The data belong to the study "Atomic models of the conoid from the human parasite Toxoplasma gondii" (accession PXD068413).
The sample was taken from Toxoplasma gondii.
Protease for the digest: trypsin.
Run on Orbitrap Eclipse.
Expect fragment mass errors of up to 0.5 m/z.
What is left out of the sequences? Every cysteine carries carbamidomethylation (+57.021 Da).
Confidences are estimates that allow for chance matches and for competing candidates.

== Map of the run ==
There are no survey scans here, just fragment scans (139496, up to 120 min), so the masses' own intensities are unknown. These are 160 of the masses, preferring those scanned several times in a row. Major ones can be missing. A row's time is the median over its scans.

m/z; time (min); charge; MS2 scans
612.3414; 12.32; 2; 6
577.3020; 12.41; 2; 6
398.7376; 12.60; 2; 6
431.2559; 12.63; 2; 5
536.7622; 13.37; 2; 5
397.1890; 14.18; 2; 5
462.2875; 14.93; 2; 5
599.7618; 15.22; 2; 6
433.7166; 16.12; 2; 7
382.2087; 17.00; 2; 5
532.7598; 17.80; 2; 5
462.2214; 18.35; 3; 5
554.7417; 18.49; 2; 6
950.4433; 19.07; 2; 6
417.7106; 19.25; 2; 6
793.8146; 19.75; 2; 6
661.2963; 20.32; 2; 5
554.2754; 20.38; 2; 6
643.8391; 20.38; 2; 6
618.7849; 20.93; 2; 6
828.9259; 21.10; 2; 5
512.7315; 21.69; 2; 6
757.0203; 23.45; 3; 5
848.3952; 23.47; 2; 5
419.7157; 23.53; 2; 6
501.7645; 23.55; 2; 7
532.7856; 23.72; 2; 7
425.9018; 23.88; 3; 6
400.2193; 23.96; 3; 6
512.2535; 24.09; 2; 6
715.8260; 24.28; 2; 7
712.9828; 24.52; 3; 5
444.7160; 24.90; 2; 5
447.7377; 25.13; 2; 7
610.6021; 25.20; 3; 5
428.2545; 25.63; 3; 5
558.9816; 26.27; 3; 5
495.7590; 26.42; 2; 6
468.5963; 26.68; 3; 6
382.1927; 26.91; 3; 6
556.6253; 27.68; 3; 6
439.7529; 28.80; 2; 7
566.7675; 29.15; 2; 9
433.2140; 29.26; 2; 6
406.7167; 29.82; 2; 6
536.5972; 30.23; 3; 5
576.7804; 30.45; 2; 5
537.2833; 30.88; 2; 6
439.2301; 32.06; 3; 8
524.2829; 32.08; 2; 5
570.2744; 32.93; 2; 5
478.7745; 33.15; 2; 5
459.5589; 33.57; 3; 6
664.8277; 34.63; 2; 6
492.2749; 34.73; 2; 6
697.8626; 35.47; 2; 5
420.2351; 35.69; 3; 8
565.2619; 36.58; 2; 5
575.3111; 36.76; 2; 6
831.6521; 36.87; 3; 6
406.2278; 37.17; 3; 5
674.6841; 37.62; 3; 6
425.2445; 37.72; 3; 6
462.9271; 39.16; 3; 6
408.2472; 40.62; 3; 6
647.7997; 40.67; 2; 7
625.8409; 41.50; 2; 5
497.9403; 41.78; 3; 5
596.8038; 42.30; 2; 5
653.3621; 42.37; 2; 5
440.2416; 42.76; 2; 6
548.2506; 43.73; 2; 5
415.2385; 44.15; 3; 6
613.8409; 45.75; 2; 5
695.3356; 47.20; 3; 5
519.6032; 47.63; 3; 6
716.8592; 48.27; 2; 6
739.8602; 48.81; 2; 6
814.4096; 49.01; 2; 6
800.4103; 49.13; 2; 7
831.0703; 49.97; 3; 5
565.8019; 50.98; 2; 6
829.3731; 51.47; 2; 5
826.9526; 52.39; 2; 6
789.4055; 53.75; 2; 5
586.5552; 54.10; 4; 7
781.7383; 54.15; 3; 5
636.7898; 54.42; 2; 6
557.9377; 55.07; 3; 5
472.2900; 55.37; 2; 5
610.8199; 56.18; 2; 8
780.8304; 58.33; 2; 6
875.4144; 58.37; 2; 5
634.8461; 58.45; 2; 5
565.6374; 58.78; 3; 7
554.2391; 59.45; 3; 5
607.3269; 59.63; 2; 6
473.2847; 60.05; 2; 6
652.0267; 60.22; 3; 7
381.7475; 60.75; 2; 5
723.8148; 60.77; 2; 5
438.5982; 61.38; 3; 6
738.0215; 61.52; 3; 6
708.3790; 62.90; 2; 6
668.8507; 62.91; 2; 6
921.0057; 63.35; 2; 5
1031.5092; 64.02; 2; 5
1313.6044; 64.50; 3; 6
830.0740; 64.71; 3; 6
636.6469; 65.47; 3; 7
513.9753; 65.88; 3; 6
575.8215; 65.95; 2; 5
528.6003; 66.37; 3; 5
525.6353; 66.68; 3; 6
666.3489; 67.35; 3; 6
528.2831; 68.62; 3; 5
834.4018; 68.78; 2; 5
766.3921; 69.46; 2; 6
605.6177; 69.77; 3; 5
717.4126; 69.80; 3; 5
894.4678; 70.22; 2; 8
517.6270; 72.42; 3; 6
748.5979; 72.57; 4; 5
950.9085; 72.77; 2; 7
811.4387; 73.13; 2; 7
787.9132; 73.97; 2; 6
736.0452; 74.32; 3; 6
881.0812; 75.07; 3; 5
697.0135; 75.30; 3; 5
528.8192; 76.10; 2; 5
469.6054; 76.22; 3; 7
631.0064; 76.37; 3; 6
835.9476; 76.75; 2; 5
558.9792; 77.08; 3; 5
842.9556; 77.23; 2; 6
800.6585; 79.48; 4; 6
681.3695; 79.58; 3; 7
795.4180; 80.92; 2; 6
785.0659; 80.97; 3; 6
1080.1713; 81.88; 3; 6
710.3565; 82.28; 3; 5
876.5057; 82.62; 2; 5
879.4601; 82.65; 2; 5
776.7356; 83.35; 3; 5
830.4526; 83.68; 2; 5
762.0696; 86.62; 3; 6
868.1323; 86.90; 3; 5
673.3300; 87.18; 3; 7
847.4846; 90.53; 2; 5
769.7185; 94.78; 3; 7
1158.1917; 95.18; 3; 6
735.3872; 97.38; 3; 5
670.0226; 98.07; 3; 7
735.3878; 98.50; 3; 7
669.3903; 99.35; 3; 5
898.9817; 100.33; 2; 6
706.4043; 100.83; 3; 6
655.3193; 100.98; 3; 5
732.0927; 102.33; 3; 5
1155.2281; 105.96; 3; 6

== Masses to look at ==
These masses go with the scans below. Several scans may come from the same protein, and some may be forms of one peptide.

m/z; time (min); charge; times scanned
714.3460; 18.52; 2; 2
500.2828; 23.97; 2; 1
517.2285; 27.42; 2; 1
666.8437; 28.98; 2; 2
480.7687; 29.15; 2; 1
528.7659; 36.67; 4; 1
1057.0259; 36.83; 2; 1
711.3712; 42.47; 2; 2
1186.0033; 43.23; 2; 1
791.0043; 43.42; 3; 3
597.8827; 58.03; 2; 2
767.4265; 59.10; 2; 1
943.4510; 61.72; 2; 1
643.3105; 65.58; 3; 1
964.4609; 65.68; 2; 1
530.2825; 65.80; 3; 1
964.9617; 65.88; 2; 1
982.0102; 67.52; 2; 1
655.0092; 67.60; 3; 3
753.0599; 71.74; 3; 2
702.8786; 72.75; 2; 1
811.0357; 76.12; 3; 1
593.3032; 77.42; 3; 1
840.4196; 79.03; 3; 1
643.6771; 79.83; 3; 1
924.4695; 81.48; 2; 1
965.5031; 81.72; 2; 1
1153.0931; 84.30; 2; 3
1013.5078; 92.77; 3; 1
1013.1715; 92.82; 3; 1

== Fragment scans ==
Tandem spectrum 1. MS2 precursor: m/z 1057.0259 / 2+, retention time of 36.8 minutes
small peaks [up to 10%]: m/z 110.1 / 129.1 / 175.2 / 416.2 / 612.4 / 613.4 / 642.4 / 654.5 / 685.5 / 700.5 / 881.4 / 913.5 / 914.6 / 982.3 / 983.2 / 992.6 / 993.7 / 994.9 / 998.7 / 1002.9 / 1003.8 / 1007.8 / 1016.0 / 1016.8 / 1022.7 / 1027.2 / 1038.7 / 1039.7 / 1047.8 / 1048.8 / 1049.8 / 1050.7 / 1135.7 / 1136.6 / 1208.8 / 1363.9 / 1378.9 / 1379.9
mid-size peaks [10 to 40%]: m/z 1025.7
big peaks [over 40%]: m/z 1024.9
Interpretation: TGEQIRVEHWAVAM[+15.9949]QQGR with an M+1 precursor (fairly high, 85%)
From: Pyridine nucleotide-disulfide oxidoreductase domain-containing protein (TGRH88_023030, A0A7J6KHS7)
Peak annotations:
| m/z | ion |
|---|---|
| 175.2 | y1 +R |
| 416.2 | b4 |
| 685.5 | b6 +IR |
| 913.5 | b8 +VE |
| 1050.7 | b9 +H |
| 654.5 | b11 2+ +WA |
| 1022.7 | a9 |
| 1208.8 | a10 |
| 1378.9 | a12 |
| 110.1 | imm H |
| 914.6 | b8 13C |

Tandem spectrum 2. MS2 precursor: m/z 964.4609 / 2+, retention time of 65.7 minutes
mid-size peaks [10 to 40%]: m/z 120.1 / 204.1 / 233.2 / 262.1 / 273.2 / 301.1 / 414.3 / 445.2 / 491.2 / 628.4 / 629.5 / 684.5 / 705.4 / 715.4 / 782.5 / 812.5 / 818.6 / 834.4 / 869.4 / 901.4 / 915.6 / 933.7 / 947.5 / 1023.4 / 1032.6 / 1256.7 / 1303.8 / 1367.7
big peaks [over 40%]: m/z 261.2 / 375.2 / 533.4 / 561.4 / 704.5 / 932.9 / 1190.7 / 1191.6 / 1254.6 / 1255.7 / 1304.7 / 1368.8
Interpretation: IFNWLGTYM[+15.9949]ASHNTTR (high, 99%)
From: Cytochrome b (TGME49_255060, S8EMS9)
Peak annotations:
| m/z | ion |
|---|---|
| 491.2 | y4 |
| 628.4 | y5 +H |
| 715.4 | y6 +S |
| 1254.6 | y11 |
| 1367.7 | y12 +L |
| 684.5 | y12 2+ |
| 834.4 | y14 2+ +NW |
| 261.2 | b2 +IF |
| 375.2 | b3 +N |
| 561.4 | b4 +W |
| 233.2 | a2 |
| 533.4 | a4 |
| 120.1 | imm F |
| 1255.7 | y11 13C |

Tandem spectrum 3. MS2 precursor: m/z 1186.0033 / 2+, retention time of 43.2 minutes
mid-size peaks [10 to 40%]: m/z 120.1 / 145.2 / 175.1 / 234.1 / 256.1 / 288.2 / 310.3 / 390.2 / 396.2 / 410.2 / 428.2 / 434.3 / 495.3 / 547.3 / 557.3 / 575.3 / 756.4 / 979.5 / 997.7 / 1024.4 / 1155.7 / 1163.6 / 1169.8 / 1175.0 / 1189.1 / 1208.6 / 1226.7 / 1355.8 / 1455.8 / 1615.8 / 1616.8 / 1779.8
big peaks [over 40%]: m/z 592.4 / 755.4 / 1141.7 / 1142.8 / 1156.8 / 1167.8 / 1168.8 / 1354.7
Interpretation: TADGTFYCTGASCSHYSASLSK (fairly high, 90%)
From: Pyridine nucleotide-disulfide oxidoreductase domain-containing protein (TGRH88_023030, A0A7J6KHS7)
Peak annotations:
| m/z | ion |
|---|---|
| 234.1 | y2 +SK |
| 434.3 | y4 +SL |
| 592.4 | y6 +SA |
| 755.4 | y7 +Y |
| 979.5 | y9 +SH |
| 1226.7 | y11 +SC |
| 1354.7 | y13 +GA |
| 1455.8 | y14 +T |
| 1615.8 | y15 +C |
| 288.2 | b3 +TAD |
| 756.4 | b7 |
| 1779.8 | b16 |
| 1208.6 | y11-H2O |
| 428.2 | b5-H2O |
| 575.3 | b6-H2O |
| 145.2 | a2 |
| 120.1 | imm F |
| 1355.8 | y13 13C |
| 1616.8 | y15 13C |

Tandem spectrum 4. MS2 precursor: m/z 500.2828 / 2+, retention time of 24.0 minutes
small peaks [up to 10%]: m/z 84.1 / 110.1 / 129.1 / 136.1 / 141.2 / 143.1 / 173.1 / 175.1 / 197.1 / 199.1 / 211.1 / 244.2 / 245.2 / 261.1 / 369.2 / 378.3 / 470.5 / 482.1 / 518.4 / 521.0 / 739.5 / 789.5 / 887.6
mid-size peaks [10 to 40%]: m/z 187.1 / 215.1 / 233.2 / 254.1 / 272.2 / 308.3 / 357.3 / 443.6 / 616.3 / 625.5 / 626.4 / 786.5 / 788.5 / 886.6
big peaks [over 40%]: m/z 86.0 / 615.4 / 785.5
Interpretation: LTGLPNGTAR (high, 99%)
From: Pyridine nucleotide-disulfide oxidoreductase domain-containing protein (TGRH88_023030, A0A7J6KHS7)
Peak annotations:
| m/z | ion |
|---|---|
| 175.1 | y1 +R |
| 518.4 | y5 |
| 615.4 | y6 +P |
| 308.3 | y6 2+ |
| 785.5 | y8 +GL |
| 886.6 | y9 +T |
| 215.1 | b2 +LT |
| 272.2 | b3 +G |
| 197.1 | b2-H2O |
| 254.1 | b3-H2O |
| 187.1 | a2 |
| 244.2 | a3 |
| 357.3 | a4 |
| 616.3 | y6 13C |
| 786.5 | y8 13C |
| 887.6 | y9 13C |

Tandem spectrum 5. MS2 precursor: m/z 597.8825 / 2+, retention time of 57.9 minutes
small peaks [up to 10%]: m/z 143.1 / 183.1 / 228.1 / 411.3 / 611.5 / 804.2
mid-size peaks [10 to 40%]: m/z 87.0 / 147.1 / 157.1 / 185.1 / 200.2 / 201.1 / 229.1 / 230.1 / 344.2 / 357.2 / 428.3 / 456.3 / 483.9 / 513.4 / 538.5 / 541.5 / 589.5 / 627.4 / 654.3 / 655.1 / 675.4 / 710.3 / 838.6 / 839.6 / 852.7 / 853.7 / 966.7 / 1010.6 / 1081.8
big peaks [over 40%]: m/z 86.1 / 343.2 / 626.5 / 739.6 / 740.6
Interpretation: LDNILLRPLK (high, 99%)
From: Pyridine nucleotide-disulfide oxidoreductase domain-containing protein (TGRH88_023030, A0A7J6KHS7)
Peak annotations:
| m/z | ion |
|---|---|
| 147.1 | y1 +K |
| 357.2 | y3 +PL |
| 513.4 | y4 +R |
| 626.5 | y5 +L |
| 739.6 | y6 +L |
| 852.7 | y7 +I |
| 966.7 | y8 +N |
| 483.9 | y8 2+ |
| 1081.8 | y9 +D |
| 541.5 | y9 2+ |
| 229.1 | b2 +LD |
| 343.2 | b3 +N |
| 456.3 | b4 +I |
| 838.6 | b7 +LLR |
| 428.3 | a4 |
| 627.4 | y5 13C |
| 740.6 | y6 13C |
| 839.6 | b7 13C |
| 853.7 | y7 13C |

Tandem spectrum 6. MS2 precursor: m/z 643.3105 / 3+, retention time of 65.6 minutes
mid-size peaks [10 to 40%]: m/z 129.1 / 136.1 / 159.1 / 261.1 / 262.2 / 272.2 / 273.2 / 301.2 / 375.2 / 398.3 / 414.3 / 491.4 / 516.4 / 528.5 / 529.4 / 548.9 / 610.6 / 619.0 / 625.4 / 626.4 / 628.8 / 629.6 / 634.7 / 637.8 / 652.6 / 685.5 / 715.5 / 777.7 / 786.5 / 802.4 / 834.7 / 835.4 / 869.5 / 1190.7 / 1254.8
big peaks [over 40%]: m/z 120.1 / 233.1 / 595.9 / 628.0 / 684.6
The same neutral mass as scan 2, at another charge and at about the same time. Shared peaks include that scan's b2, b3, y4, y6, y11, y12 2+ and y14 2+.
Interpretation: IFNWLGTYM[+15.9949]ASHNTTR (high, 99%)
From: Cytochrome b (TGME49_255060, S8EMS9)
Peak annotations:
| m/z | ion |
|---|---|
| 491.4 | y4 |
| 715.5 | y6 +SH |
| 786.5 | y7 +A |
| 548.9 | y9 2+ +YM[+15.9949] |
| 1254.8 | y11 +GT |
| 628.0 | y11 2+ |
| 684.6 | y12 2+ +L |
| 777.7 | y13 2+ +W |
| 834.7 | y14 2+ +N |
| 261.1 | b2 +IF |
| 375.2 | b3 +N |
| 619.0 | y11-H2O 2+ |
| 233.1 | a2 |
| 120.1 | imm F |
| 136.1 | imm Y |
| 159.1 | imm W |

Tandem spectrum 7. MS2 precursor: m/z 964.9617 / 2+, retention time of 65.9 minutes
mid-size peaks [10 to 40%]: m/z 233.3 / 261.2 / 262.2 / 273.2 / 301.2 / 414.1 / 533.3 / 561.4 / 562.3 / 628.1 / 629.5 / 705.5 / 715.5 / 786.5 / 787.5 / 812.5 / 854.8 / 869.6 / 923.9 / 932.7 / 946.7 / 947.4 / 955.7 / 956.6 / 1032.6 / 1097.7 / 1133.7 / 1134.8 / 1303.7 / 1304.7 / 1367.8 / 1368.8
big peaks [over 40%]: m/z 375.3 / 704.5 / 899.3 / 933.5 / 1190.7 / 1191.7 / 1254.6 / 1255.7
Interpretation: IFNWLGTYM[+15.9949]ASHNTTR with an M+1 precursor (high, 99%)
From: Cytochrome b (TGME49_255060, S8EMS9)
Peak annotations:
| m/z | ion |
|---|---|
| 715.5 | y6 |
| 786.5 | y7 +A |
| 933.5 | y8 +M[+15.9949] |
| 1254.6 | y11 +GTY |
| 628.1 | y11 2+ |
| 1367.8 | y12 +L |
| 261.2 | b2 +IF |
| 375.3 | b3 +N |
| 561.4 | b4 +W |
| 233.3 | a2 |
| 955.7 | p-H2O 2+ |
| 1255.7 | y11 13C |
| 1368.8 | y12 13C |

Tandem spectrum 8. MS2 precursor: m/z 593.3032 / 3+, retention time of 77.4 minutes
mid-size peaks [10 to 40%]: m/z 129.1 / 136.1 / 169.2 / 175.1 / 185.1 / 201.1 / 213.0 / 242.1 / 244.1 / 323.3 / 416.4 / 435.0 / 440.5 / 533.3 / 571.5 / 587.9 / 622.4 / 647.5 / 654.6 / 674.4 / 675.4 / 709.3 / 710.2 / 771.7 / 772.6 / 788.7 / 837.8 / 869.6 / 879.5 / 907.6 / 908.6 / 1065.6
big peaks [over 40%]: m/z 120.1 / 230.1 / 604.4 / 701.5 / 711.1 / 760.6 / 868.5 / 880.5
Interpretation: NDLQELSAFLEENKK (fairly high, 90%)
From: Pyridine nucleotide-disulfide oxidoreductase domain-containing protein (TGRH88_023030, A0A7J6KHS7)
Peak annotations:
| m/z | ion |
|---|---|
| 647.5 | y5 |
| 760.6 | y6 +L |
| 907.6 | y7 +F |
| 1065.6 | y9 +SA |
| 533.3 | y9 2+ |
| 654.6 | y11 2+ +EL |
| 230.1 | b2 +ND |
| 129.1 | y1-H2O |
| 213.0 | b2-NH3 |
| 120.1 | imm F |

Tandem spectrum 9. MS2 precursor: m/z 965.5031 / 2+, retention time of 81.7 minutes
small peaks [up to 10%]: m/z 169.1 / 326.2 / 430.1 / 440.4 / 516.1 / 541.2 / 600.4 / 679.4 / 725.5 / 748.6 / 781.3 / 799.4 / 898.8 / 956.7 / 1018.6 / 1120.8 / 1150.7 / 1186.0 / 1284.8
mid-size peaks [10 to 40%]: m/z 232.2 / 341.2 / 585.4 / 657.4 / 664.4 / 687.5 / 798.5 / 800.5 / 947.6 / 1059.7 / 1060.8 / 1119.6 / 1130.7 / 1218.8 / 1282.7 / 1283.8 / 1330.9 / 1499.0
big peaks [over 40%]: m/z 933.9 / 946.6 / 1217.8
Interpretation: CVN[+0.9840]GPALSAIPTYPVEIK (fairly high, 85%)
From: Pyridine nucleotide-disulfide oxidoreductase domain-containing protein (TGRH88_023030, A0A7J6KHS7)
Peak annotations:
| m/z | ion |
|---|---|
| 585.4 | y5 |
| 748.6 | y6 +Y |
| 946.6 | y8 +PT |
| 1059.7 | y9 +I |
| 1130.7 | y10 +A |
| 1217.8 | y11 +S |
| 1330.9 | y12 +L |
| 1499.0 | y14 +PA |
| 600.4 | b6 |
| 800.5 | b8 +LS |
| 232.2 | a2 |
| 956.7 | p-H2O 2+ |
| 947.6 | y8 13C |
| 1060.8 | y9 13C |
| 1218.8 | y11 13C |

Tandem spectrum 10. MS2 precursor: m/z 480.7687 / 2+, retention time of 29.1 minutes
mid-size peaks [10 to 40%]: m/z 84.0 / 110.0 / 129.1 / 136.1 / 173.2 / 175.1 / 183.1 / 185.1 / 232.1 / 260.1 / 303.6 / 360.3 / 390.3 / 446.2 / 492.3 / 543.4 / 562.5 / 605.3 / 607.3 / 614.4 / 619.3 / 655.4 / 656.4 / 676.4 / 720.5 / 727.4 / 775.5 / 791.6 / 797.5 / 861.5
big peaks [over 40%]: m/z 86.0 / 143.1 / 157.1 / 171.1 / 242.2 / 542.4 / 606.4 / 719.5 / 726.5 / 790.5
Interpretation: VAALNM[+15.9949]LGR (high, 99%)
From: Pyridine nucleotide-disulfide oxidoreductase domain-containing protein (TGRH88_023030, A0A7J6KHS7)
Peak annotations:
| m/z | ion |
|---|---|
| 175.1 | y1 +R |
| 232.1 | y2 +G |
| 492.3 | y4 +M[+15.9949]L |
| 606.4 | y5 +N |
| 719.5 | y6 +L |
| 360.3 | y6 2+ |
| 790.5 | y7 +A |
| 861.5 | y8 +A |
| 171.1 | b2 +VA |
| 242.2 | b3 +A |
| 157.1 | y1-H2O |
| 143.1 | a2 |
| 86.0 | imm L/I |
| 607.3 | y5 13C |
| 720.5 | y6 13C |
| 791.6 | y7 13C |

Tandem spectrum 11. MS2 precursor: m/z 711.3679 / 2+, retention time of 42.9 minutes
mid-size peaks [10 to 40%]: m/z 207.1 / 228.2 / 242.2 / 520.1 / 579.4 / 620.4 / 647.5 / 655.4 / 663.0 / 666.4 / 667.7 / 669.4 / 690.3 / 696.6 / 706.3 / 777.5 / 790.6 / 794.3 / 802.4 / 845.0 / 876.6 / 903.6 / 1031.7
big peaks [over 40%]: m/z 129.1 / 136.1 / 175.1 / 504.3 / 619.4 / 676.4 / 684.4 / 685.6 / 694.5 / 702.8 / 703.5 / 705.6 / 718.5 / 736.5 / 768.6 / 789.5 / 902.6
Interpretation: GGLYELAVN[+0.9840]GGKDK (high, 98%)
From: Pyridine nucleotide-disulfide oxidoreductase domain-containing protein (TGRH88_023030, A0A7J6KHS7)
Peak annotations:
| m/z | ion |
|---|---|
| 504.3 | y5 |
| 619.4 | y6 +N[+0.9840] |
| 718.5 | y7 +V |
| 789.5 | y8 +A |
| 902.6 | y9 +L |
| 1031.7 | y10 +E |
| 228.2 | b3 +GGL |
| 129.1 | y1-H2O |
| 702.8 | p-H2O 2+ |
| 136.1 | imm Y |
| 620.4 | y6 13C |
| 790.6 | y8 13C |

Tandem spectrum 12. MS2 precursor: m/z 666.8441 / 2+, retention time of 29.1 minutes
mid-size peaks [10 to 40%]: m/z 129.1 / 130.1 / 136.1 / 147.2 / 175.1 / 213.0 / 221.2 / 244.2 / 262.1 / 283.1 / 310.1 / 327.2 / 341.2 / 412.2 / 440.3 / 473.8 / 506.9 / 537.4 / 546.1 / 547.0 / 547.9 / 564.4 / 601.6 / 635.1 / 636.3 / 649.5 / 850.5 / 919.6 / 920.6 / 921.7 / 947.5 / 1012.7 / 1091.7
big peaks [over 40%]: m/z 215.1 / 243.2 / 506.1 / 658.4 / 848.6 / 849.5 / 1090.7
Interpretation: LEGNAPDVKFDK (high, 99%)
From: Pyridine nucleotide-disulfide oxidoreductase domain-containing protein (TGRH88_023030, A0A7J6KHS7)
Peak annotations:
| m/z | ion |
|---|---|
| 147.2 | y1 +K |
| 262.1 | y2 +D |
| 537.4 | y4 +KF |
| 848.6 | y7 +PDV |
| 919.6 | y8 +A |
| 1090.7 | y10 +GN |
| 546.1 | y10 2+ |
| 243.2 | b2 +LE |
| 129.1 | y1-H2O |
| 564.4 | b6-H2O |
| 215.1 | a2 |
| 849.5 | y7 13C |
| 1091.7 | y10 13C |

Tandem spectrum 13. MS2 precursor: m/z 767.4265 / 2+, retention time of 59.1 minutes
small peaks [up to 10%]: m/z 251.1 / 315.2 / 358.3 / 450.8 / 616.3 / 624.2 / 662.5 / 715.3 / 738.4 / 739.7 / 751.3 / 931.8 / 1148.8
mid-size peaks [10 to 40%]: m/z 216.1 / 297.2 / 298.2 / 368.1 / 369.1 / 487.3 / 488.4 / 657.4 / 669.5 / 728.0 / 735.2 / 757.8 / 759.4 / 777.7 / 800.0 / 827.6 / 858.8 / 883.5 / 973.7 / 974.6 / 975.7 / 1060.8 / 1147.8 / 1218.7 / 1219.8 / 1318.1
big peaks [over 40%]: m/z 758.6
Interpretation: QSVASSPFLEALRK with an M+1 precursor (high, 99%)
From: Heat shock protein HSP90 (HSP90, A0A125YVB7)
Peak annotations:
| m/z | ion |
|---|---|
| 487.3 | y4 |
| 616.3 | y5 +E |
| 973.7 | y8 +PFL |
| 1060.8 | y9 +S |
| 1147.8 | y10 +S |
| 1218.7 | y11 +A |
| 1318.1 | y12 +V |
| 216.1 | b2 +QS |
| 315.2 | b3 +V |
| 657.4 | b7 |
| 297.2 | b3-H2O |
| 368.1 | b4-H2O |
| 358.3 | a4 |
| 1148.8 | y10 13C |

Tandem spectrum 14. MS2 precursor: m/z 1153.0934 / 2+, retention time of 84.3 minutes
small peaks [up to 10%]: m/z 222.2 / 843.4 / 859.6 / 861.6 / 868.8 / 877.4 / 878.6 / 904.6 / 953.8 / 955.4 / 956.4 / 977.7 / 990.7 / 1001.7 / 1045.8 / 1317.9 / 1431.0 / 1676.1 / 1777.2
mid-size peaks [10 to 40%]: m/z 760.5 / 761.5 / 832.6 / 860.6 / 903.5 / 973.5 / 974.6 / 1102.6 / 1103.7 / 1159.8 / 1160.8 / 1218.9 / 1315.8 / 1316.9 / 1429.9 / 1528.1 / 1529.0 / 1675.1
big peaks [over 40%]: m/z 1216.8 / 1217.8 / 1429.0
Interpretation: GQNTETFVLVGGGAAAATAAETLR (high, 99%)
From: Pyridine nucleotide-disulfide oxidoreductase domain-containing protein (TGRH88_023030, A0A7J6KHS7)
Peak annotations:
| m/z | ion |
|---|---|
| 832.6 | y8 |
| 903.5 | y9 +A |
| 974.6 | y10 +A |
| 1045.8 | y11 +A |
| 1102.6 | y12 +G |
| 1159.8 | y13 +G |
| 1216.8 | y14 +G |
| 1315.8 | y15 +V |
| 1429.0 | y16 +L |
| 1528.1 | y17 +V |
| 1675.1 | y18 +F |
| 877.4 | b8 |
| 990.7 | b9 +L |
| 760.5 | b7-H2O |
| 859.6 | b8-H2O |
| 860.6 | b8-NH3 |
| 973.5 | b9-NH3 |
| 761.5 | y7 or b7-NH3 |
| 904.6 | y9 13C |
| 1160.8 | y13 13C |
| 1217.8 | y14 13C |
| 1316.9 | y15 13C |
| 1429.9 | y16 13C |
| 1529.0 | y17 13C |
| 1676.1 | y18 13C |

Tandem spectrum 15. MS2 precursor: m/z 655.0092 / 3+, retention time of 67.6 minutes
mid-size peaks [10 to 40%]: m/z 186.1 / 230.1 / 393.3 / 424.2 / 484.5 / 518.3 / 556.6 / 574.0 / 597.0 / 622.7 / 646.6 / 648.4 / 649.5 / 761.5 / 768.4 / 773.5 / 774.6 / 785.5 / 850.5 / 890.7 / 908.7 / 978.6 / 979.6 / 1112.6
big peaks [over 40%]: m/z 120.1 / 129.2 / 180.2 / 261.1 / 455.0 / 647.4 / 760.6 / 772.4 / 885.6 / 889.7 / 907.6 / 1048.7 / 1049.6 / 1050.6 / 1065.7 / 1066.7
Against scan 8, this peptide measures about 185.12 Da heavier. The peaks in common include that scan's y5, y6, y7 and y9.
Interpretation: GKNDLQELSAFLEENKK (high, 99%)
From: Pyridine nucleotide-disulfide oxidoreductase domain-containing protein (TGRH88_023030, A0A7J6KHS7)
Peak annotations:
| m/z | ion |
|---|---|
| 518.3 | y4 |
| 647.4 | y5 +E |
| 760.6 | y6 +L |
| 907.6 | y7 +F |
| 978.6 | y8 +A |
| 1065.7 | y9 +S |
| 889.7 | y15 2+ |
| 186.1 | b2 +GK |
| 785.5 | b7 |
| 393.3 | b7 2+ |
| 129.2 | y1-H2O |
| 768.4 | b7-NH3 |
| 484.5 | b9-H2O 2+ |
| 120.1 | imm F |
| 648.4 | y5 13C |
| 761.5 | y6 13C |
| 908.7 | y7 13C |
| 1066.7 | y9 13C |

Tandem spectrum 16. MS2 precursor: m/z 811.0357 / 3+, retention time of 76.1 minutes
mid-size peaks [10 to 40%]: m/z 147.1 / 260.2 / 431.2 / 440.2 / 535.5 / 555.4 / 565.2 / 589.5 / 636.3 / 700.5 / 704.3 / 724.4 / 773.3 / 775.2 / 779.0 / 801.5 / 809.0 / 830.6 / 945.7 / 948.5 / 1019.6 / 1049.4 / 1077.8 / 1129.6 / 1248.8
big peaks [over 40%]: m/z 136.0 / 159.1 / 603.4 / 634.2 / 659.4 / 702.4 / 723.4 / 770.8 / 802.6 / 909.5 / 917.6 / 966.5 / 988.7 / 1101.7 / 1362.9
Interpretation: ITDSPCVLVTSEYGWSANM[+15.9949]ER (fairly high, 90%)
From: Heat shock protein HSP90 (HSP90, A0A125YVB7)
Peak annotations:
| m/z | ion |
|---|---|
| 565.2 | y4 |
| 636.3 | y5 +A |
| 723.4 | y6 +S |
| 909.5 | y7 +W |
| 966.5 | y8 +G |
| 1129.6 | y9 +Y |
| 773.3 | b7 or y13 2+ |
| 136.0 | imm Y |
| 159.1 | imm W |

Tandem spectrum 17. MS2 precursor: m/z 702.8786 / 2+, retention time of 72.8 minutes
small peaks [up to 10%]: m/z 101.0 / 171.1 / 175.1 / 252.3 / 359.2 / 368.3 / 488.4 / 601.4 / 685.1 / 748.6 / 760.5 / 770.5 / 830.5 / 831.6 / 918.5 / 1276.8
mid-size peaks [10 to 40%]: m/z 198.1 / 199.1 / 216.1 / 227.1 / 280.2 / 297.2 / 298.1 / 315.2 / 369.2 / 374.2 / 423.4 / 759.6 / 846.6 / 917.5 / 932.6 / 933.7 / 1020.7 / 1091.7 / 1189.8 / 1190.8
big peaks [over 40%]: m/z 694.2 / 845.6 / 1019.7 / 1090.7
Interpretation: QSVASSPFLEALR (high, 99%)
From: Heat shock protein HSP90 (HSP90, A0A125YVB7)
Peak annotations:
| m/z | ion |
|---|---|
| 175.1 | y1 +R |
| 359.2 | y3 +AL |
| 488.4 | y4 +E |
| 601.4 | y5 +L |
| 748.6 | y6 +F |
| 845.6 | y7 +P |
| 423.4 | y7 2+ |
| 932.6 | y8 +S |
| 1019.7 | y9 +S |
| 1090.7 | y10 +A |
| 1189.8 | y11 +V |
| 1276.8 | y12 +S |
| 216.1 | b2 +QS |
| 315.2 | b3 +V |
| 917.5 | b9 |
| 198.1 | b2-H2O |
| 297.2 | b3-H2O |
| 298.1 | b3-NH3 |
| 368.3 | b4-H2O |
| 369.2 | b4-NH3 |
| 101.0 | a1 |
| 694.2 | p-H2O 2+ |
| 846.6 | y7 13C |
| 918.5 | b9 13C |
| 933.7 | y8 13C |
| 1020.7 | y9 13C |
| 1091.7 | y10 13C |
| 1190.8 | y11 13C |

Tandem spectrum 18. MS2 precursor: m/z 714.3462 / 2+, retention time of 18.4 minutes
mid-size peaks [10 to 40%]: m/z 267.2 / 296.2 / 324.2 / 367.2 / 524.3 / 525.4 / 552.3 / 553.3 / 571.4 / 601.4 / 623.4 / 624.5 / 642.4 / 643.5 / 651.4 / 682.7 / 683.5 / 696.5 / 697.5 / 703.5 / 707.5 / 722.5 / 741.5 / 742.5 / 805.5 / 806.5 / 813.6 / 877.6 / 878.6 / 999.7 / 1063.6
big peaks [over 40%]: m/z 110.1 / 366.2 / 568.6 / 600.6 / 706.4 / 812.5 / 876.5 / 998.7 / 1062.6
Interpretation: VEHWAVAM[+15.9949]QQGR (fairly high, 90%)
From: Pyridine nucleotide-disulfide oxidoreductase domain-containing protein (TGRH88_023030, A0A7J6KHS7)
Peak annotations:
| m/z | ion |
|---|---|
| 706.4 | y6 |
| 805.5 | y7 +V |
| 876.5 | y8 +A |
| 1062.6 | y9 +W |
| 600.6 | y10 2+ +H |
| 366.2 | b3 +VEH |
| 552.3 | b4 +W |
| 623.4 | b5 +A |
| 722.5 | b6 +V |
| 524.3 | a4 |
| 110.1 | imm H |
| 367.2 | b3 13C |
| 553.3 | b4 13C |
| 624.5 | b5 13C |
| 707.5 | y6 13C |
| 806.5 | y7 13C |
| 877.6 | y8 13C |
| 1063.6 | y9 13C |

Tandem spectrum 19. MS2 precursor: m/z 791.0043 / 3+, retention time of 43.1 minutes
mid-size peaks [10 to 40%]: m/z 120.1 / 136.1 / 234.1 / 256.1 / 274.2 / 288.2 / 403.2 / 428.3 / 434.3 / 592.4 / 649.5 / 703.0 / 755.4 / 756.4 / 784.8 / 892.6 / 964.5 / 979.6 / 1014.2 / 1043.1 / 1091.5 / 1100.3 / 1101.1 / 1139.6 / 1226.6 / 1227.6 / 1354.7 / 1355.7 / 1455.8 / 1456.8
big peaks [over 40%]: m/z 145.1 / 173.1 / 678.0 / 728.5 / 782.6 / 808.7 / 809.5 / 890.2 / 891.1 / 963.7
The same neutral mass as scan 3, at another charge and at about the same time. Shared peaks include scan 3's y2, y4, y6, y7, y9, y11, y13 and y14.
Interpretation: TADGTFYCTGASCSHYSASLSK (high, 99%)
From: Pyridine nucleotide-disulfide oxidoreductase domain-containing protein (TGRH88_023030, A0A7J6KHS7)
Peak annotations:
| m/z | ion |
|---|---|
| 234.1 | y2 +SK |
| 434.3 | y4 +SL |
| 592.4 | y6 +SA |
| 755.4 | y7 +Y |
| 892.6 | y8 +H |
| 979.6 | y9 +S |
| 1139.6 | y10 +C |
| 1226.6 | y11 +S |
| 649.5 | y12 2+ +A |
| 1354.7 | y13 +G |
| 678.0 | y13 2+ |
| 1455.8 | y14 +T |
| 728.5 | y14 2+ |
| 890.2 | y16 2+ +YC |
| 963.7 | y17 2+ +F |
| 1014.2 | y18 2+ +T |
| 1100.3 | y20 2+ +DG |
| 173.1 | b2 +TA |
| 288.2 | b3 +D |
| 428.3 | b5-H2O |
| 145.1 | a2 |
| 808.7 | y15 2+ or b15 2+ |
| 120.1 | imm F |
| 136.1 | imm Y |
| 1227.6 | y11 13C |
| 1355.7 | y13 13C |
| 1456.8 | y14 13C |

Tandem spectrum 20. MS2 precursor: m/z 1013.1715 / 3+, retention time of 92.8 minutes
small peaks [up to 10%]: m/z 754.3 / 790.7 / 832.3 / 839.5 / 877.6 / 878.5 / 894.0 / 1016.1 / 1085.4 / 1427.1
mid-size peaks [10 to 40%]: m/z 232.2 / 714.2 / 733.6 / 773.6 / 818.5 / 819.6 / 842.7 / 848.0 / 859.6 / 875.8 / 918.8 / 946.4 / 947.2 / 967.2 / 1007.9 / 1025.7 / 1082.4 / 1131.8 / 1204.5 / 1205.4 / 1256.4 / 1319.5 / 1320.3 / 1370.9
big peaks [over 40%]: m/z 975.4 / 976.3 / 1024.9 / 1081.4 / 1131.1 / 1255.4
Interpretation: GQNTETFVLVGGGAAAATAAETLRAEGFDGR (fairly high, 90%)
From: Pyridine nucleotide-disulfide oxidoreductase domain-containing protein (TGRH88_023030, A0A7J6KHS7)
Peak annotations:
| m/z | ion |
|---|---|
| 232.2 | y2 +GR |
| 818.5 | y16 2+ |
| 946.4 | y20 2+ |
| 975.4 | y21 2+ +G |
| 1024.9 | y22 2+ +V |
| 1081.4 | y23 2+ +L |
| 1131.1 | y24 2+ +V |
| 754.3 | y24 3+ |
| 1204.5 | y25 2+ +F |
| 1319.5 | y27 2+ +ET |
| 1427.1 | y29 2+ +NT |
| 877.6 | b8 |

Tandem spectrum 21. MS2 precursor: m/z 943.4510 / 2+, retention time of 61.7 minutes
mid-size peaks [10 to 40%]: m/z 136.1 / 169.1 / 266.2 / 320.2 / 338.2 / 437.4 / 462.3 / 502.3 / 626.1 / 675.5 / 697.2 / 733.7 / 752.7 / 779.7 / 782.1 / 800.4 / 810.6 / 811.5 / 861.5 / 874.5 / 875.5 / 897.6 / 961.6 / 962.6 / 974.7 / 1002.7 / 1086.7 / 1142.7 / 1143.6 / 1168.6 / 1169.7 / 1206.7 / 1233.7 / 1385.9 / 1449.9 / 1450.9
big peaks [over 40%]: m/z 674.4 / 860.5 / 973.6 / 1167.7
Interpretation: SSYVSEM[+15.9949]ILGEPDSTVR (high, 99%)
From: Uncharacterized protein (TGME49_312490, S8GCA5)
Peak annotations:
| m/z | ion |
|---|---|
| 462.3 | y4 |
| 674.4 | y6 +PD |
| 860.5 | y8 +GE |
| 973.6 | y9 +L |
| 1086.7 | y10 +I |
| 1233.7 | y11 +M[+15.9949] |
| 1449.9 | y13 +SE |
| 338.2 | b3 +SSY |
| 437.4 | b4 +V |
| 800.4 | b7 +SEM[+15.9949] |
| 320.2 | b3-H2O |
| 136.1 | imm Y |
| 675.5 | y6 13C |
| 861.5 | y8 13C |
| 974.7 | y9 13C |
| 1450.9 | y13 13C |

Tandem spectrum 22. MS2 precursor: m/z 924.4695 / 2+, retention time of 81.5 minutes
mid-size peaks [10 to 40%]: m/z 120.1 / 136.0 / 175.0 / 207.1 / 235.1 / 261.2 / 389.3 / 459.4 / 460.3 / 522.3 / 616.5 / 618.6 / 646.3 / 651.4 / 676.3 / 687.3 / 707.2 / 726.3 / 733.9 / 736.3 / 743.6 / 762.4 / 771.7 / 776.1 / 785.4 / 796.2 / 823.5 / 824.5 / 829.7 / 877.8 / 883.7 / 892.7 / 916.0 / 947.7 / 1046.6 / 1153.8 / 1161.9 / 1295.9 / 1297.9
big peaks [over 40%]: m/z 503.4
Interpretation: AYFSAM[+15.9949]TIM[+15.9949]IAIPTGTK (fairly high, 90%)
From: Cytochrome b (TGME49_255060, S8EMS9)
Peak annotations:
| m/z | ion |
|---|---|
| 503.4 | y5 |
| 616.5 | y6 +I |
| 947.7 | y9 +M[+15.9949]IA |
| 1161.9 | y11 +TI |
| 733.9 | y14 2+ +SAM[+15.9949] |
| 235.1 | b2 +AY |
| 389.3 | y4-NH3 |
| 522.3 | b5-H2O |
| 207.1 | a2 |
| 687.3 | b6 or y7 |
| 120.1 | imm F |
| 136.0 | imm Y |

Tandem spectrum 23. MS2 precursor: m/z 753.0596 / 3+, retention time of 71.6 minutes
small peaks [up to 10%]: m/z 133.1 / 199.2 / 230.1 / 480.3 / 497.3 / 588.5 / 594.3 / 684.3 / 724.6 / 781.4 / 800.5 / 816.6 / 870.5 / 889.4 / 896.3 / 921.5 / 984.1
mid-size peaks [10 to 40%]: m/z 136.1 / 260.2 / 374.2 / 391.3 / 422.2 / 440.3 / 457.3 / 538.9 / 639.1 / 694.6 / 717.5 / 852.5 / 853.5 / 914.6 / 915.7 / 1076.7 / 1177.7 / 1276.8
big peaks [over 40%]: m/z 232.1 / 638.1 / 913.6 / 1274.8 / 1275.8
Interpretation: CVNGPALSAIPTYPVEIKDGR (high, 99%)
From: Pyridine nucleotide-disulfide oxidoreductase domain-containing protein (TGRH88_023030, A0A7J6KHS7)
Peak annotations:
| m/z | ion |
|---|---|
| 232.1 | y2 +GR |
| 588.5 | y5 +IKD |
| 717.5 | y6 +E |
| 816.6 | y7 +V |
| 913.6 | y8 +P |
| 1076.7 | y9 +Y |
| 538.9 | y9 2+ |
| 1177.7 | y10 +T |
| 1274.8 | y11 +P |
| 638.1 | y11 2+ |
| 694.6 | y12 2+ +I |
| 260.2 | b2 +CV |
| 374.2 | b3 +N |
| 870.5 | b9 |
| 781.4 | b8-H2O |
| 852.5 | b9-H2O |
| 133.1 | a1 |
| 684.3 | a7 |
| 457.3 | y4-H2O or y8 2+ |
| 136.1 | imm Y |
| 914.6 | y8 13C |
| 1275.8 | y11 13C |

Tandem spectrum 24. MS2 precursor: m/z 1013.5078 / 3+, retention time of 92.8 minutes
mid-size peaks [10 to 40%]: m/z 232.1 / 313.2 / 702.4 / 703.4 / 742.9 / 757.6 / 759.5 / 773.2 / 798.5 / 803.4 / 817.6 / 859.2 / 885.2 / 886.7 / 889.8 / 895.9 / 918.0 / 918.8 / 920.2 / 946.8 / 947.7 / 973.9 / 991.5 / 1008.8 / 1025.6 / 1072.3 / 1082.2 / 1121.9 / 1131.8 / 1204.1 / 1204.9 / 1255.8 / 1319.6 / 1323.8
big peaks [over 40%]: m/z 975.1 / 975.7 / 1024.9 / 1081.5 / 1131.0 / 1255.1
Interpretation: GQNTETFVLVGGGAAAATAAETLRAEGFDGR with an M+1 precursor (fairly high, 85%)
From: Pyridine nucleotide-disulfide oxidoreductase domain-containing protein (TGRH88_023030, A0A7J6KHS7)
Peak annotations:
| m/z | ion |
|---|---|
| 232.1 | y2 +GR |
| 889.8 | y18 2+ |
| 918.0 | y19 2+ +G |
| 946.8 | y20 2+ +G |
| 975.1 | y21 2+ +G |
| 1024.9 | y22 2+ +V |
| 1081.5 | y23 2+ +L |
| 1131.0 | y24 2+ +V |
| 1204.1 | y25 2+ +F |
| 803.4 | y25 3+ |
| 1255.1 | y26 2+ +T |
| 1319.6 | y27 2+ +E |
| 773.2 | b17 2+ |
| 859.2 | b19 2+ +TA |
| 1072.3 | y23-H2O 2+ |

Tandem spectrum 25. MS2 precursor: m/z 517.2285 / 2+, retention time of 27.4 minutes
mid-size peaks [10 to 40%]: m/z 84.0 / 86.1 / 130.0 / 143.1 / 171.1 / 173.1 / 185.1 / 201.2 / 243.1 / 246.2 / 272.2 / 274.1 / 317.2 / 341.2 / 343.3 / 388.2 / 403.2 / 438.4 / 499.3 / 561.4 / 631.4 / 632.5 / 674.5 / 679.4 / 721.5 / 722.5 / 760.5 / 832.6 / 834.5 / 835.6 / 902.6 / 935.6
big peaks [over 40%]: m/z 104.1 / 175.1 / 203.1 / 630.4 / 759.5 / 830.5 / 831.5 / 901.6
Interpretation: unidentified

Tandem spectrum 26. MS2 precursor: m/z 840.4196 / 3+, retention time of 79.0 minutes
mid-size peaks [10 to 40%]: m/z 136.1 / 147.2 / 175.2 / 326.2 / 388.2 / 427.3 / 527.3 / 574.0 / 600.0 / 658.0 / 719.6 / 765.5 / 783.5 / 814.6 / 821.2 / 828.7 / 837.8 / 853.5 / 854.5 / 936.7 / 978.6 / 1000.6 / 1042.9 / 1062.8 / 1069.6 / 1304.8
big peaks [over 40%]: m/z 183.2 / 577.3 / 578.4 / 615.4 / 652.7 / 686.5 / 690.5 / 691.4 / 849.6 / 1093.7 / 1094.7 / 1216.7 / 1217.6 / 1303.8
Interpretation: KGYEVIYM[+15.9949]TDPIDEYAVQQLK (high, 99%)
From: Heat shock protein HSP90 (HSP90, A0A125YVB7)
Peak annotations:
| m/z | ion |
|---|---|
| 147.2 | y1 +K |
| 388.2 | y3 +QL |
| 615.4 | y5 +VQ |
| 686.5 | y6 +A |
| 849.6 | y7 +Y |
| 978.6 | y8 +E |
| 1093.7 | y9 +D |
| 1303.8 | y11 +PI |
| 652.7 | y11 2+ |
| 175.2 | b3 2+ +KGY |
| 577.3 | b5 +EV |
| 690.5 | b6 +I |
| 853.5 | b7 +Y |
| 427.3 | b7 2+ |
| 1000.6 | b8 +M[+15.9949] |
| 1216.7 | b10 +TD |
| 136.1 | imm Y |
| 1094.7 | y9 13C |
| 1217.6 | b10 13C |
| 1304.8 | y11 13C |

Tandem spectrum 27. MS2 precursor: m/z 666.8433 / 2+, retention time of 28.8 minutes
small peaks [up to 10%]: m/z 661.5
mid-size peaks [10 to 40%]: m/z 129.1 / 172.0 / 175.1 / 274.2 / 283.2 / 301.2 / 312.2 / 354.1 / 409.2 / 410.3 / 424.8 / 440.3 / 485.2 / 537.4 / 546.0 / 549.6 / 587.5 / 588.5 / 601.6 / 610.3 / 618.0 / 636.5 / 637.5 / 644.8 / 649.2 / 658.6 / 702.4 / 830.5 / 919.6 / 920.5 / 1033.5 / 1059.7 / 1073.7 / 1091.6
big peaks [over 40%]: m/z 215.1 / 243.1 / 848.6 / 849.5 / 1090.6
Same precursor as scan 12 and at about the same time. Shared peaks include that scan's b2, y4, y7, y8, y10 and y10 2+.
Interpretation: LEGNAPDVKFDK (high, 99%)
From: Pyridine nucleotide-disulfide oxidoreductase domain-containing protein (TGRH88_023030, A0A7J6KHS7)
Peak annotations:
| m/z | ion |
|---|---|
| 409.2 | y3 +FDK |
| 537.4 | y4 +K |
| 636.5 | y5 +V |
| 848.6 | y7 +PD |
| 424.8 | y7 2+ |
| 919.6 | y8 +A |
| 1033.5 | y9 +N |
| 1090.6 | y10 +G |
| 546.0 | y10 2+ |
| 610.3 | y11 2+ +E |
| 243.1 | b2 +LE |
| 485.2 | b5 +GNA |
| 129.1 | y1-H2O |
| 830.5 | y7-H2O |
| 1073.7 | y10-NH3 |
| 215.1 | a2 |
| 637.5 | y5 13C |
| 849.5 | y7 13C |
| 920.5 | y8 13C |
| 1091.6 | y10 13C |

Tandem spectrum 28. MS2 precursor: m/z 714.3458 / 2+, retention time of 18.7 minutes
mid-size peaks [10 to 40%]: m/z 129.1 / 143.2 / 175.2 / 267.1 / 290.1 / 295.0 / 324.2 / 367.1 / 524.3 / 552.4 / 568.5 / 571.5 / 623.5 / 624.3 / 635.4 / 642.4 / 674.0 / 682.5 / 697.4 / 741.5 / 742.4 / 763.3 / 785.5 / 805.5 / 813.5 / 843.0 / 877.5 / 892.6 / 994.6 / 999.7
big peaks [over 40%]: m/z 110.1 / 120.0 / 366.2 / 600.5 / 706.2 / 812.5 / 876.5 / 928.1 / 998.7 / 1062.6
The same precursor as scan 18 and at about the same time. The peaks in common include scan 18's b3, b4, b5, y7, y8, y9 and y10 2+.
Interpretation: VEHWAVAM[+15.9949]QQGR (high, 99%)
From: Pyridine nucleotide-disulfide oxidoreductase domain-containing protein (TGRH88_023030, A0A7J6KHS7)
Peak annotations:
| m/z | ion |
|---|---|
| 175.2 | y1 +R |
| 635.4 | y5 |
| 805.5 | y7 +VA |
| 876.5 | y8 +A |
| 1062.6 | y9 +W |
| 600.5 | y10 2+ +H |
| 366.2 | b3 +VEH |
| 552.4 | b4 +W |
| 623.5 | b5 +A |
| 524.3 | a4 |
| 110.1 | imm H |
| 367.1 | b3 13C |
| 877.5 | y8 13C |

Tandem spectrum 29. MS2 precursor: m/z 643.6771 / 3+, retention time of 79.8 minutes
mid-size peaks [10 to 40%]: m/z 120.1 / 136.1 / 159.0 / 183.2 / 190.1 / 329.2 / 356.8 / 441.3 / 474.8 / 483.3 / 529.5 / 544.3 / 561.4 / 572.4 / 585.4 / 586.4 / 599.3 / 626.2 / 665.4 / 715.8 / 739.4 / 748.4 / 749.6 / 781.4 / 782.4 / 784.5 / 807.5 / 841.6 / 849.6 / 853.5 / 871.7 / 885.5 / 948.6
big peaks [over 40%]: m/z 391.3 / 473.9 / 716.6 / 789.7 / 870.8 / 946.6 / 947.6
Compared with scan 9, this peptide measures about 0.98 Da lighter. The peaks in common include that scan's y5, y6 and y8.
Interpretation: CVNGPALSAIPTYPVEIK (fairly high, 90%)
From: Pyridine nucleotide-disulfide oxidoreductase domain-containing protein (TGRH88_023030, A0A7J6KHS7)
Peak annotations:
| m/z | ion |
|---|---|
| 585.4 | y5 |
| 748.4 | y6 +Y |
| 849.6 | y7 +T |
| 946.6 | y8 +P |
| 473.9 | y8 2+ |
| 885.5 | y17 2+ |
| 599.3 | b6 |
| 356.8 | b7 2+ +L |
| 781.4 | b8-H2O |
| 782.4 | b8-NH3 |
| 853.5 | b9-NH3 |
| 483.3 | b10-H2O 2+ |
| 136.1 | imm Y |
| 749.6 | y6 13C |
| 947.6 | y8 13C |

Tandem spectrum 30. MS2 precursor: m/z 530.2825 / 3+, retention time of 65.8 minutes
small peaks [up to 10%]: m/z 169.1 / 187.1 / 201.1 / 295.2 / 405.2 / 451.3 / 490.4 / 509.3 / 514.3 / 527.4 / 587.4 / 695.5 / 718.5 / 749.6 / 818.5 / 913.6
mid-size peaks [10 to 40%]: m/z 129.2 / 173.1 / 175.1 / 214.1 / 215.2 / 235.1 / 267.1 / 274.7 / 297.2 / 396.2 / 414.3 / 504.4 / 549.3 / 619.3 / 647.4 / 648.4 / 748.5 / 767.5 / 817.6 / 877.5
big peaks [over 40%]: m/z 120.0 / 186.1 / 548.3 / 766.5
Interpretation: NVTVIGQETVPFER (high, 99%)
From: Pyridine nucleotide-disulfide oxidoreductase domain-containing protein (TGRH88_023030, A0A7J6KHS7)
Peak annotations:
| m/z | ion |
|---|---|
| 175.1 | y1 +R |
| 451.3 | y3 +FE |
| 548.3 | y4 +P |
| 274.7 | y4 2+ |
| 647.4 | y5 +V |
| 748.5 | y6 +T |
| 877.5 | y7 +E |
| 214.1 | b2 +NV |
| 414.3 | b4 +TV |
| 527.4 | b5 +I |
| 297.2 | b3-H2O |
| 396.2 | b4-H2O |
| 509.3 | b5-H2O |
| 186.1 | a2 |
| 120.0 | imm F |
| 549.3 | y4 13C |
| 749.6 | y6 13C |

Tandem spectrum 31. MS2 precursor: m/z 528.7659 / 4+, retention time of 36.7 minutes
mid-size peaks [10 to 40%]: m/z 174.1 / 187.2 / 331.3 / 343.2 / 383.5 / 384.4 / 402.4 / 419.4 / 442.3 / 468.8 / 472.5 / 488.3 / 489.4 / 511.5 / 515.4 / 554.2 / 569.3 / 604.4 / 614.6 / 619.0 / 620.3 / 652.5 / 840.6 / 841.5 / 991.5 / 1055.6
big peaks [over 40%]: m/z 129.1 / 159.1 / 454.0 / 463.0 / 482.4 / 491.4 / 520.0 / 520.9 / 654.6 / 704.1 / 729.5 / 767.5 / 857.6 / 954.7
Interpretation: TGEQIRVEHWAVAM[+15.9949]QQGR (fairly high, 90%)
From: Pyridine nucleotide-disulfide oxidoreductase domain-containing protein (TGRH88_023030, A0A7J6KHS7)
Peak annotations:
| m/z | ion |
|---|---|
| 488.3 | y4 |
| 652.5 | y16 3+ |
| 619.0 | b10 2+ |
| 654.6 | b11 2+ +A |
| 704.1 | b12 2+ +V |
| 343.2 | b6 2+ or y3-NH3 |

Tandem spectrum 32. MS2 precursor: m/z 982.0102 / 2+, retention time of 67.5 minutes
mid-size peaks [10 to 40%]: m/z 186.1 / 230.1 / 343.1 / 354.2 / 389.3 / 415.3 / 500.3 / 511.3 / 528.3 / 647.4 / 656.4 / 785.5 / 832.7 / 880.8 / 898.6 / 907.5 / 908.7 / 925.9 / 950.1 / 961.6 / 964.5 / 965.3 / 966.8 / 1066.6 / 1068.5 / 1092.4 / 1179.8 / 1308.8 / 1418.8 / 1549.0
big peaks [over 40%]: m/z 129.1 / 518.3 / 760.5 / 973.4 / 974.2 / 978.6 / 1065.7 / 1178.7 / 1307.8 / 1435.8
The same neutral mass as scan 15, in a different charge state and at about the same time. The peaks in common include scan 15's b2, b7, y4, y5, y6, y7, y8 and y9.
Interpretation: GKNDLQELSAFLEENKK (high, 99%)
From: Pyridine nucleotide-disulfide oxidoreductase domain-containing protein (TGRH88_023030, A0A7J6KHS7)
Peak annotations:
| m/z | ion |
|---|---|
| 389.3 | y3 +NKK |
| 518.3 | y4 +E |
| 647.4 | y5 +E |
| 760.5 | y6 +L |
| 907.5 | y7 +F |
| 978.6 | y8 +A |
| 1065.7 | y9 +S |
| 1178.7 | y10 +L |
| 1307.8 | y11 +E |
| 1435.8 | y12 +Q |
| 1549.0 | y13 +L |
| 832.7 | y14 2+ +D |
| 186.1 | b2 +GK |
| 415.3 | b4 +ND |
| 528.3 | b5 +L |
| 656.4 | b6 +Q |
| 785.5 | b7 +E |
| 898.6 | b8 +L |
| 129.1 | y1-H2O |
| 961.6 | y8-NH3 |
| 1418.8 | y12-NH3 |
| 880.8 | y15-H2O 2+ |
| 511.3 | b5-NH3 |
| 973.4 | p-H2O 2+ |
| 1066.6 | y9 13C |
| 1179.8 | y10 13C |
| 1308.8 | y11 13C |

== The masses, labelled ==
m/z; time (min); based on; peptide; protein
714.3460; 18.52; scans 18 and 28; VEHWAVAM[+15.9949]QQGR; Pyridine nucleotide-disulfide oxidoreductase domain-containing protein (A0A7J6KHS7)
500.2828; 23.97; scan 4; LTGLPNGTAR; Pyridine nucleotide-disulfide oxidoreductase domain-containing protein (A0A7J6KHS7)
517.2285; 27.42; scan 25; no label; -
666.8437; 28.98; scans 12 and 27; LEGNAPDVKFDK; Pyridine nucleotide-disulfide oxidoreductase domain-containing protein (A0A7J6KHS7)
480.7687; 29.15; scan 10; VAALNM[+15.9949]LGR; Pyridine nucleotide-disulfide oxidoreductase domain-containing protein (A0A7J6KHS7)
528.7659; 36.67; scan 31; TGEQIRVEHWAVAM[+15.9949]QQGR; Pyridine nucleotide-disulfide oxidoreductase domain-containing protein (A0A7J6KHS7)
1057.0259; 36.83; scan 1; TGEQIRVEHWAVAM[+15.9949]QQGR with an M+1 precursor; Pyridine nucleotide-disulfide oxidoreductase domain-containing protein (A0A7J6KHS7)
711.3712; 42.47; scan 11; GGLYELAVN[+0.9840]GGKDK; Pyridine nucleotide-disulfide oxidoreductase domain-containing protein (A0A7J6KHS7)
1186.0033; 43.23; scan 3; TADGTFYCTGASCSHYSASLSK; Pyridine nucleotide-disulfide oxidoreductase domain-containing protein (A0A7J6KHS7)
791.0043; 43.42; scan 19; TADGTFYCTGASCSHYSASLSK; Pyridine nucleotide-disulfide oxidoreductase domain-containing protein (A0A7J6KHS7)
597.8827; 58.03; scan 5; LDNILLRPLK; Pyridine nucleotide-disulfide oxidoreductase domain-containing protein (A0A7J6KHS7)
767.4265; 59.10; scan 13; QSVASSPFLEALRK with an M+1 precursor; HSP90
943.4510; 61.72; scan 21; SSYVSEM[+15.9949]ILGEPDSTVR; Uncharacterized protein (S8GCA5)
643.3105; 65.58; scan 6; IFNWLGTYM[+15.9949]ASHNTTR; Cytochrome b (S8EMS9)
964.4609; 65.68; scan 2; IFNWLGTYM[+15.9949]ASHNTTR; Cytochrome b (S8EMS9)
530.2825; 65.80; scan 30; NVTVIGQETVPFER; Pyridine nucleotide-disulfide oxidoreductase domain-containing protein (A0A7J6KHS7)
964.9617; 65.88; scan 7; IFNWLGTYM[+15.9949]ASHNTTR with an M+1 precursor; Cytochrome b (S8EMS9)
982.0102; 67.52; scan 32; GKNDLQELSAFLEENKK; Pyridine nucleotide-disulfide oxidoreductase domain-containing protein (A0A7J6KHS7)
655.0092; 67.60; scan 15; GKNDLQELSAFLEENKK; Pyridine nucleotide-disulfide oxidoreductase domain-containing protein (A0A7J6KHS7)
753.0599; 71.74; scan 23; CVNGPALSAIPTYPVEIKDGR; Pyridine nucleotide-disulfide oxidoreductase domain-containing protein (A0A7J6KHS7)
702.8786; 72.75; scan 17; QSVASSPFLEALR; HSP90
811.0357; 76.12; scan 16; ITDSPCVLVTSEYGWSANM[+15.9949]ER; HSP90
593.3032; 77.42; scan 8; NDLQELSAFLEENKK; Pyridine nucleotide-disulfide oxidoreductase domain-containing protein (A0A7J6KHS7)
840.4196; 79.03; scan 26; KGYEVIYM[+15.9949]TDPIDEYAVQQLK; HSP90
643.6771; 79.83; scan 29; CVNGPALSAIPTYPVEIK; Pyridine nucleotide-disulfide oxidoreductase domain-containing protein (A0A7J6KHS7)
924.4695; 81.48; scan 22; AYFSAM[+15.9949]TIM[+15.9949]IAIPTGTK; Cytochrome b (S8EMS9)
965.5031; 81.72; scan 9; CVN[+0.9840]GPALSAIPTYPVEIK; Pyridine nucleotide-disulfide oxidoreductase domain-containing protein (A0A7J6KHS7)
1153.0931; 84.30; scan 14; GQNTETFVLVGGGAAAATAAETLR; Pyridine nucleotide-disulfide oxidoreductase domain-containing protein (A0A7J6KHS7)
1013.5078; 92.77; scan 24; GQNTETFVLVGGGAAAATAAETLRAEGFDGR with an M+1 precursor; Pyridine nucleotide-disulfide oxidoreductase domain-containing protein (A0A7J6KHS7)
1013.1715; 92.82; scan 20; GQNTETFVLVGGGAAAATAAETLRAEGFDGR; Pyridine nucleotide-disulfide oxidoreductase domain-containing protein (A0A7J6KHS7)

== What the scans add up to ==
- Scans 1, 3, 4, 5, 8, 9, 10, 11, 12, 14, 15, 18, 19, 20, 23, 24, 27, 28, 29, 30, 31 and 32: 15 peptides of Pyridine nucleotide-disulfide oxidoreductase domain-containing protein (TGRH88_023030, A0A7J6KHS7). These scans cover residues 98-111, 117-138, 163-183, 206-236, 261-270, 298-309, 321-330, 337-353, 383-396 and 504-530 of its 640 residues.
- Scans 2, 6, 7 and 22: 2 peptides of Cytochrome b (TGME49_255060, S8EMS9). These scans cover residues 16-48 of its 403 residues.
- Scans 13, 16, 17 and 26: 4 peptides of Heat shock protein HSP90 (HSP90, A0A125YVB7). These scans cover residues 477-511 and 569-589 of its 708 residues.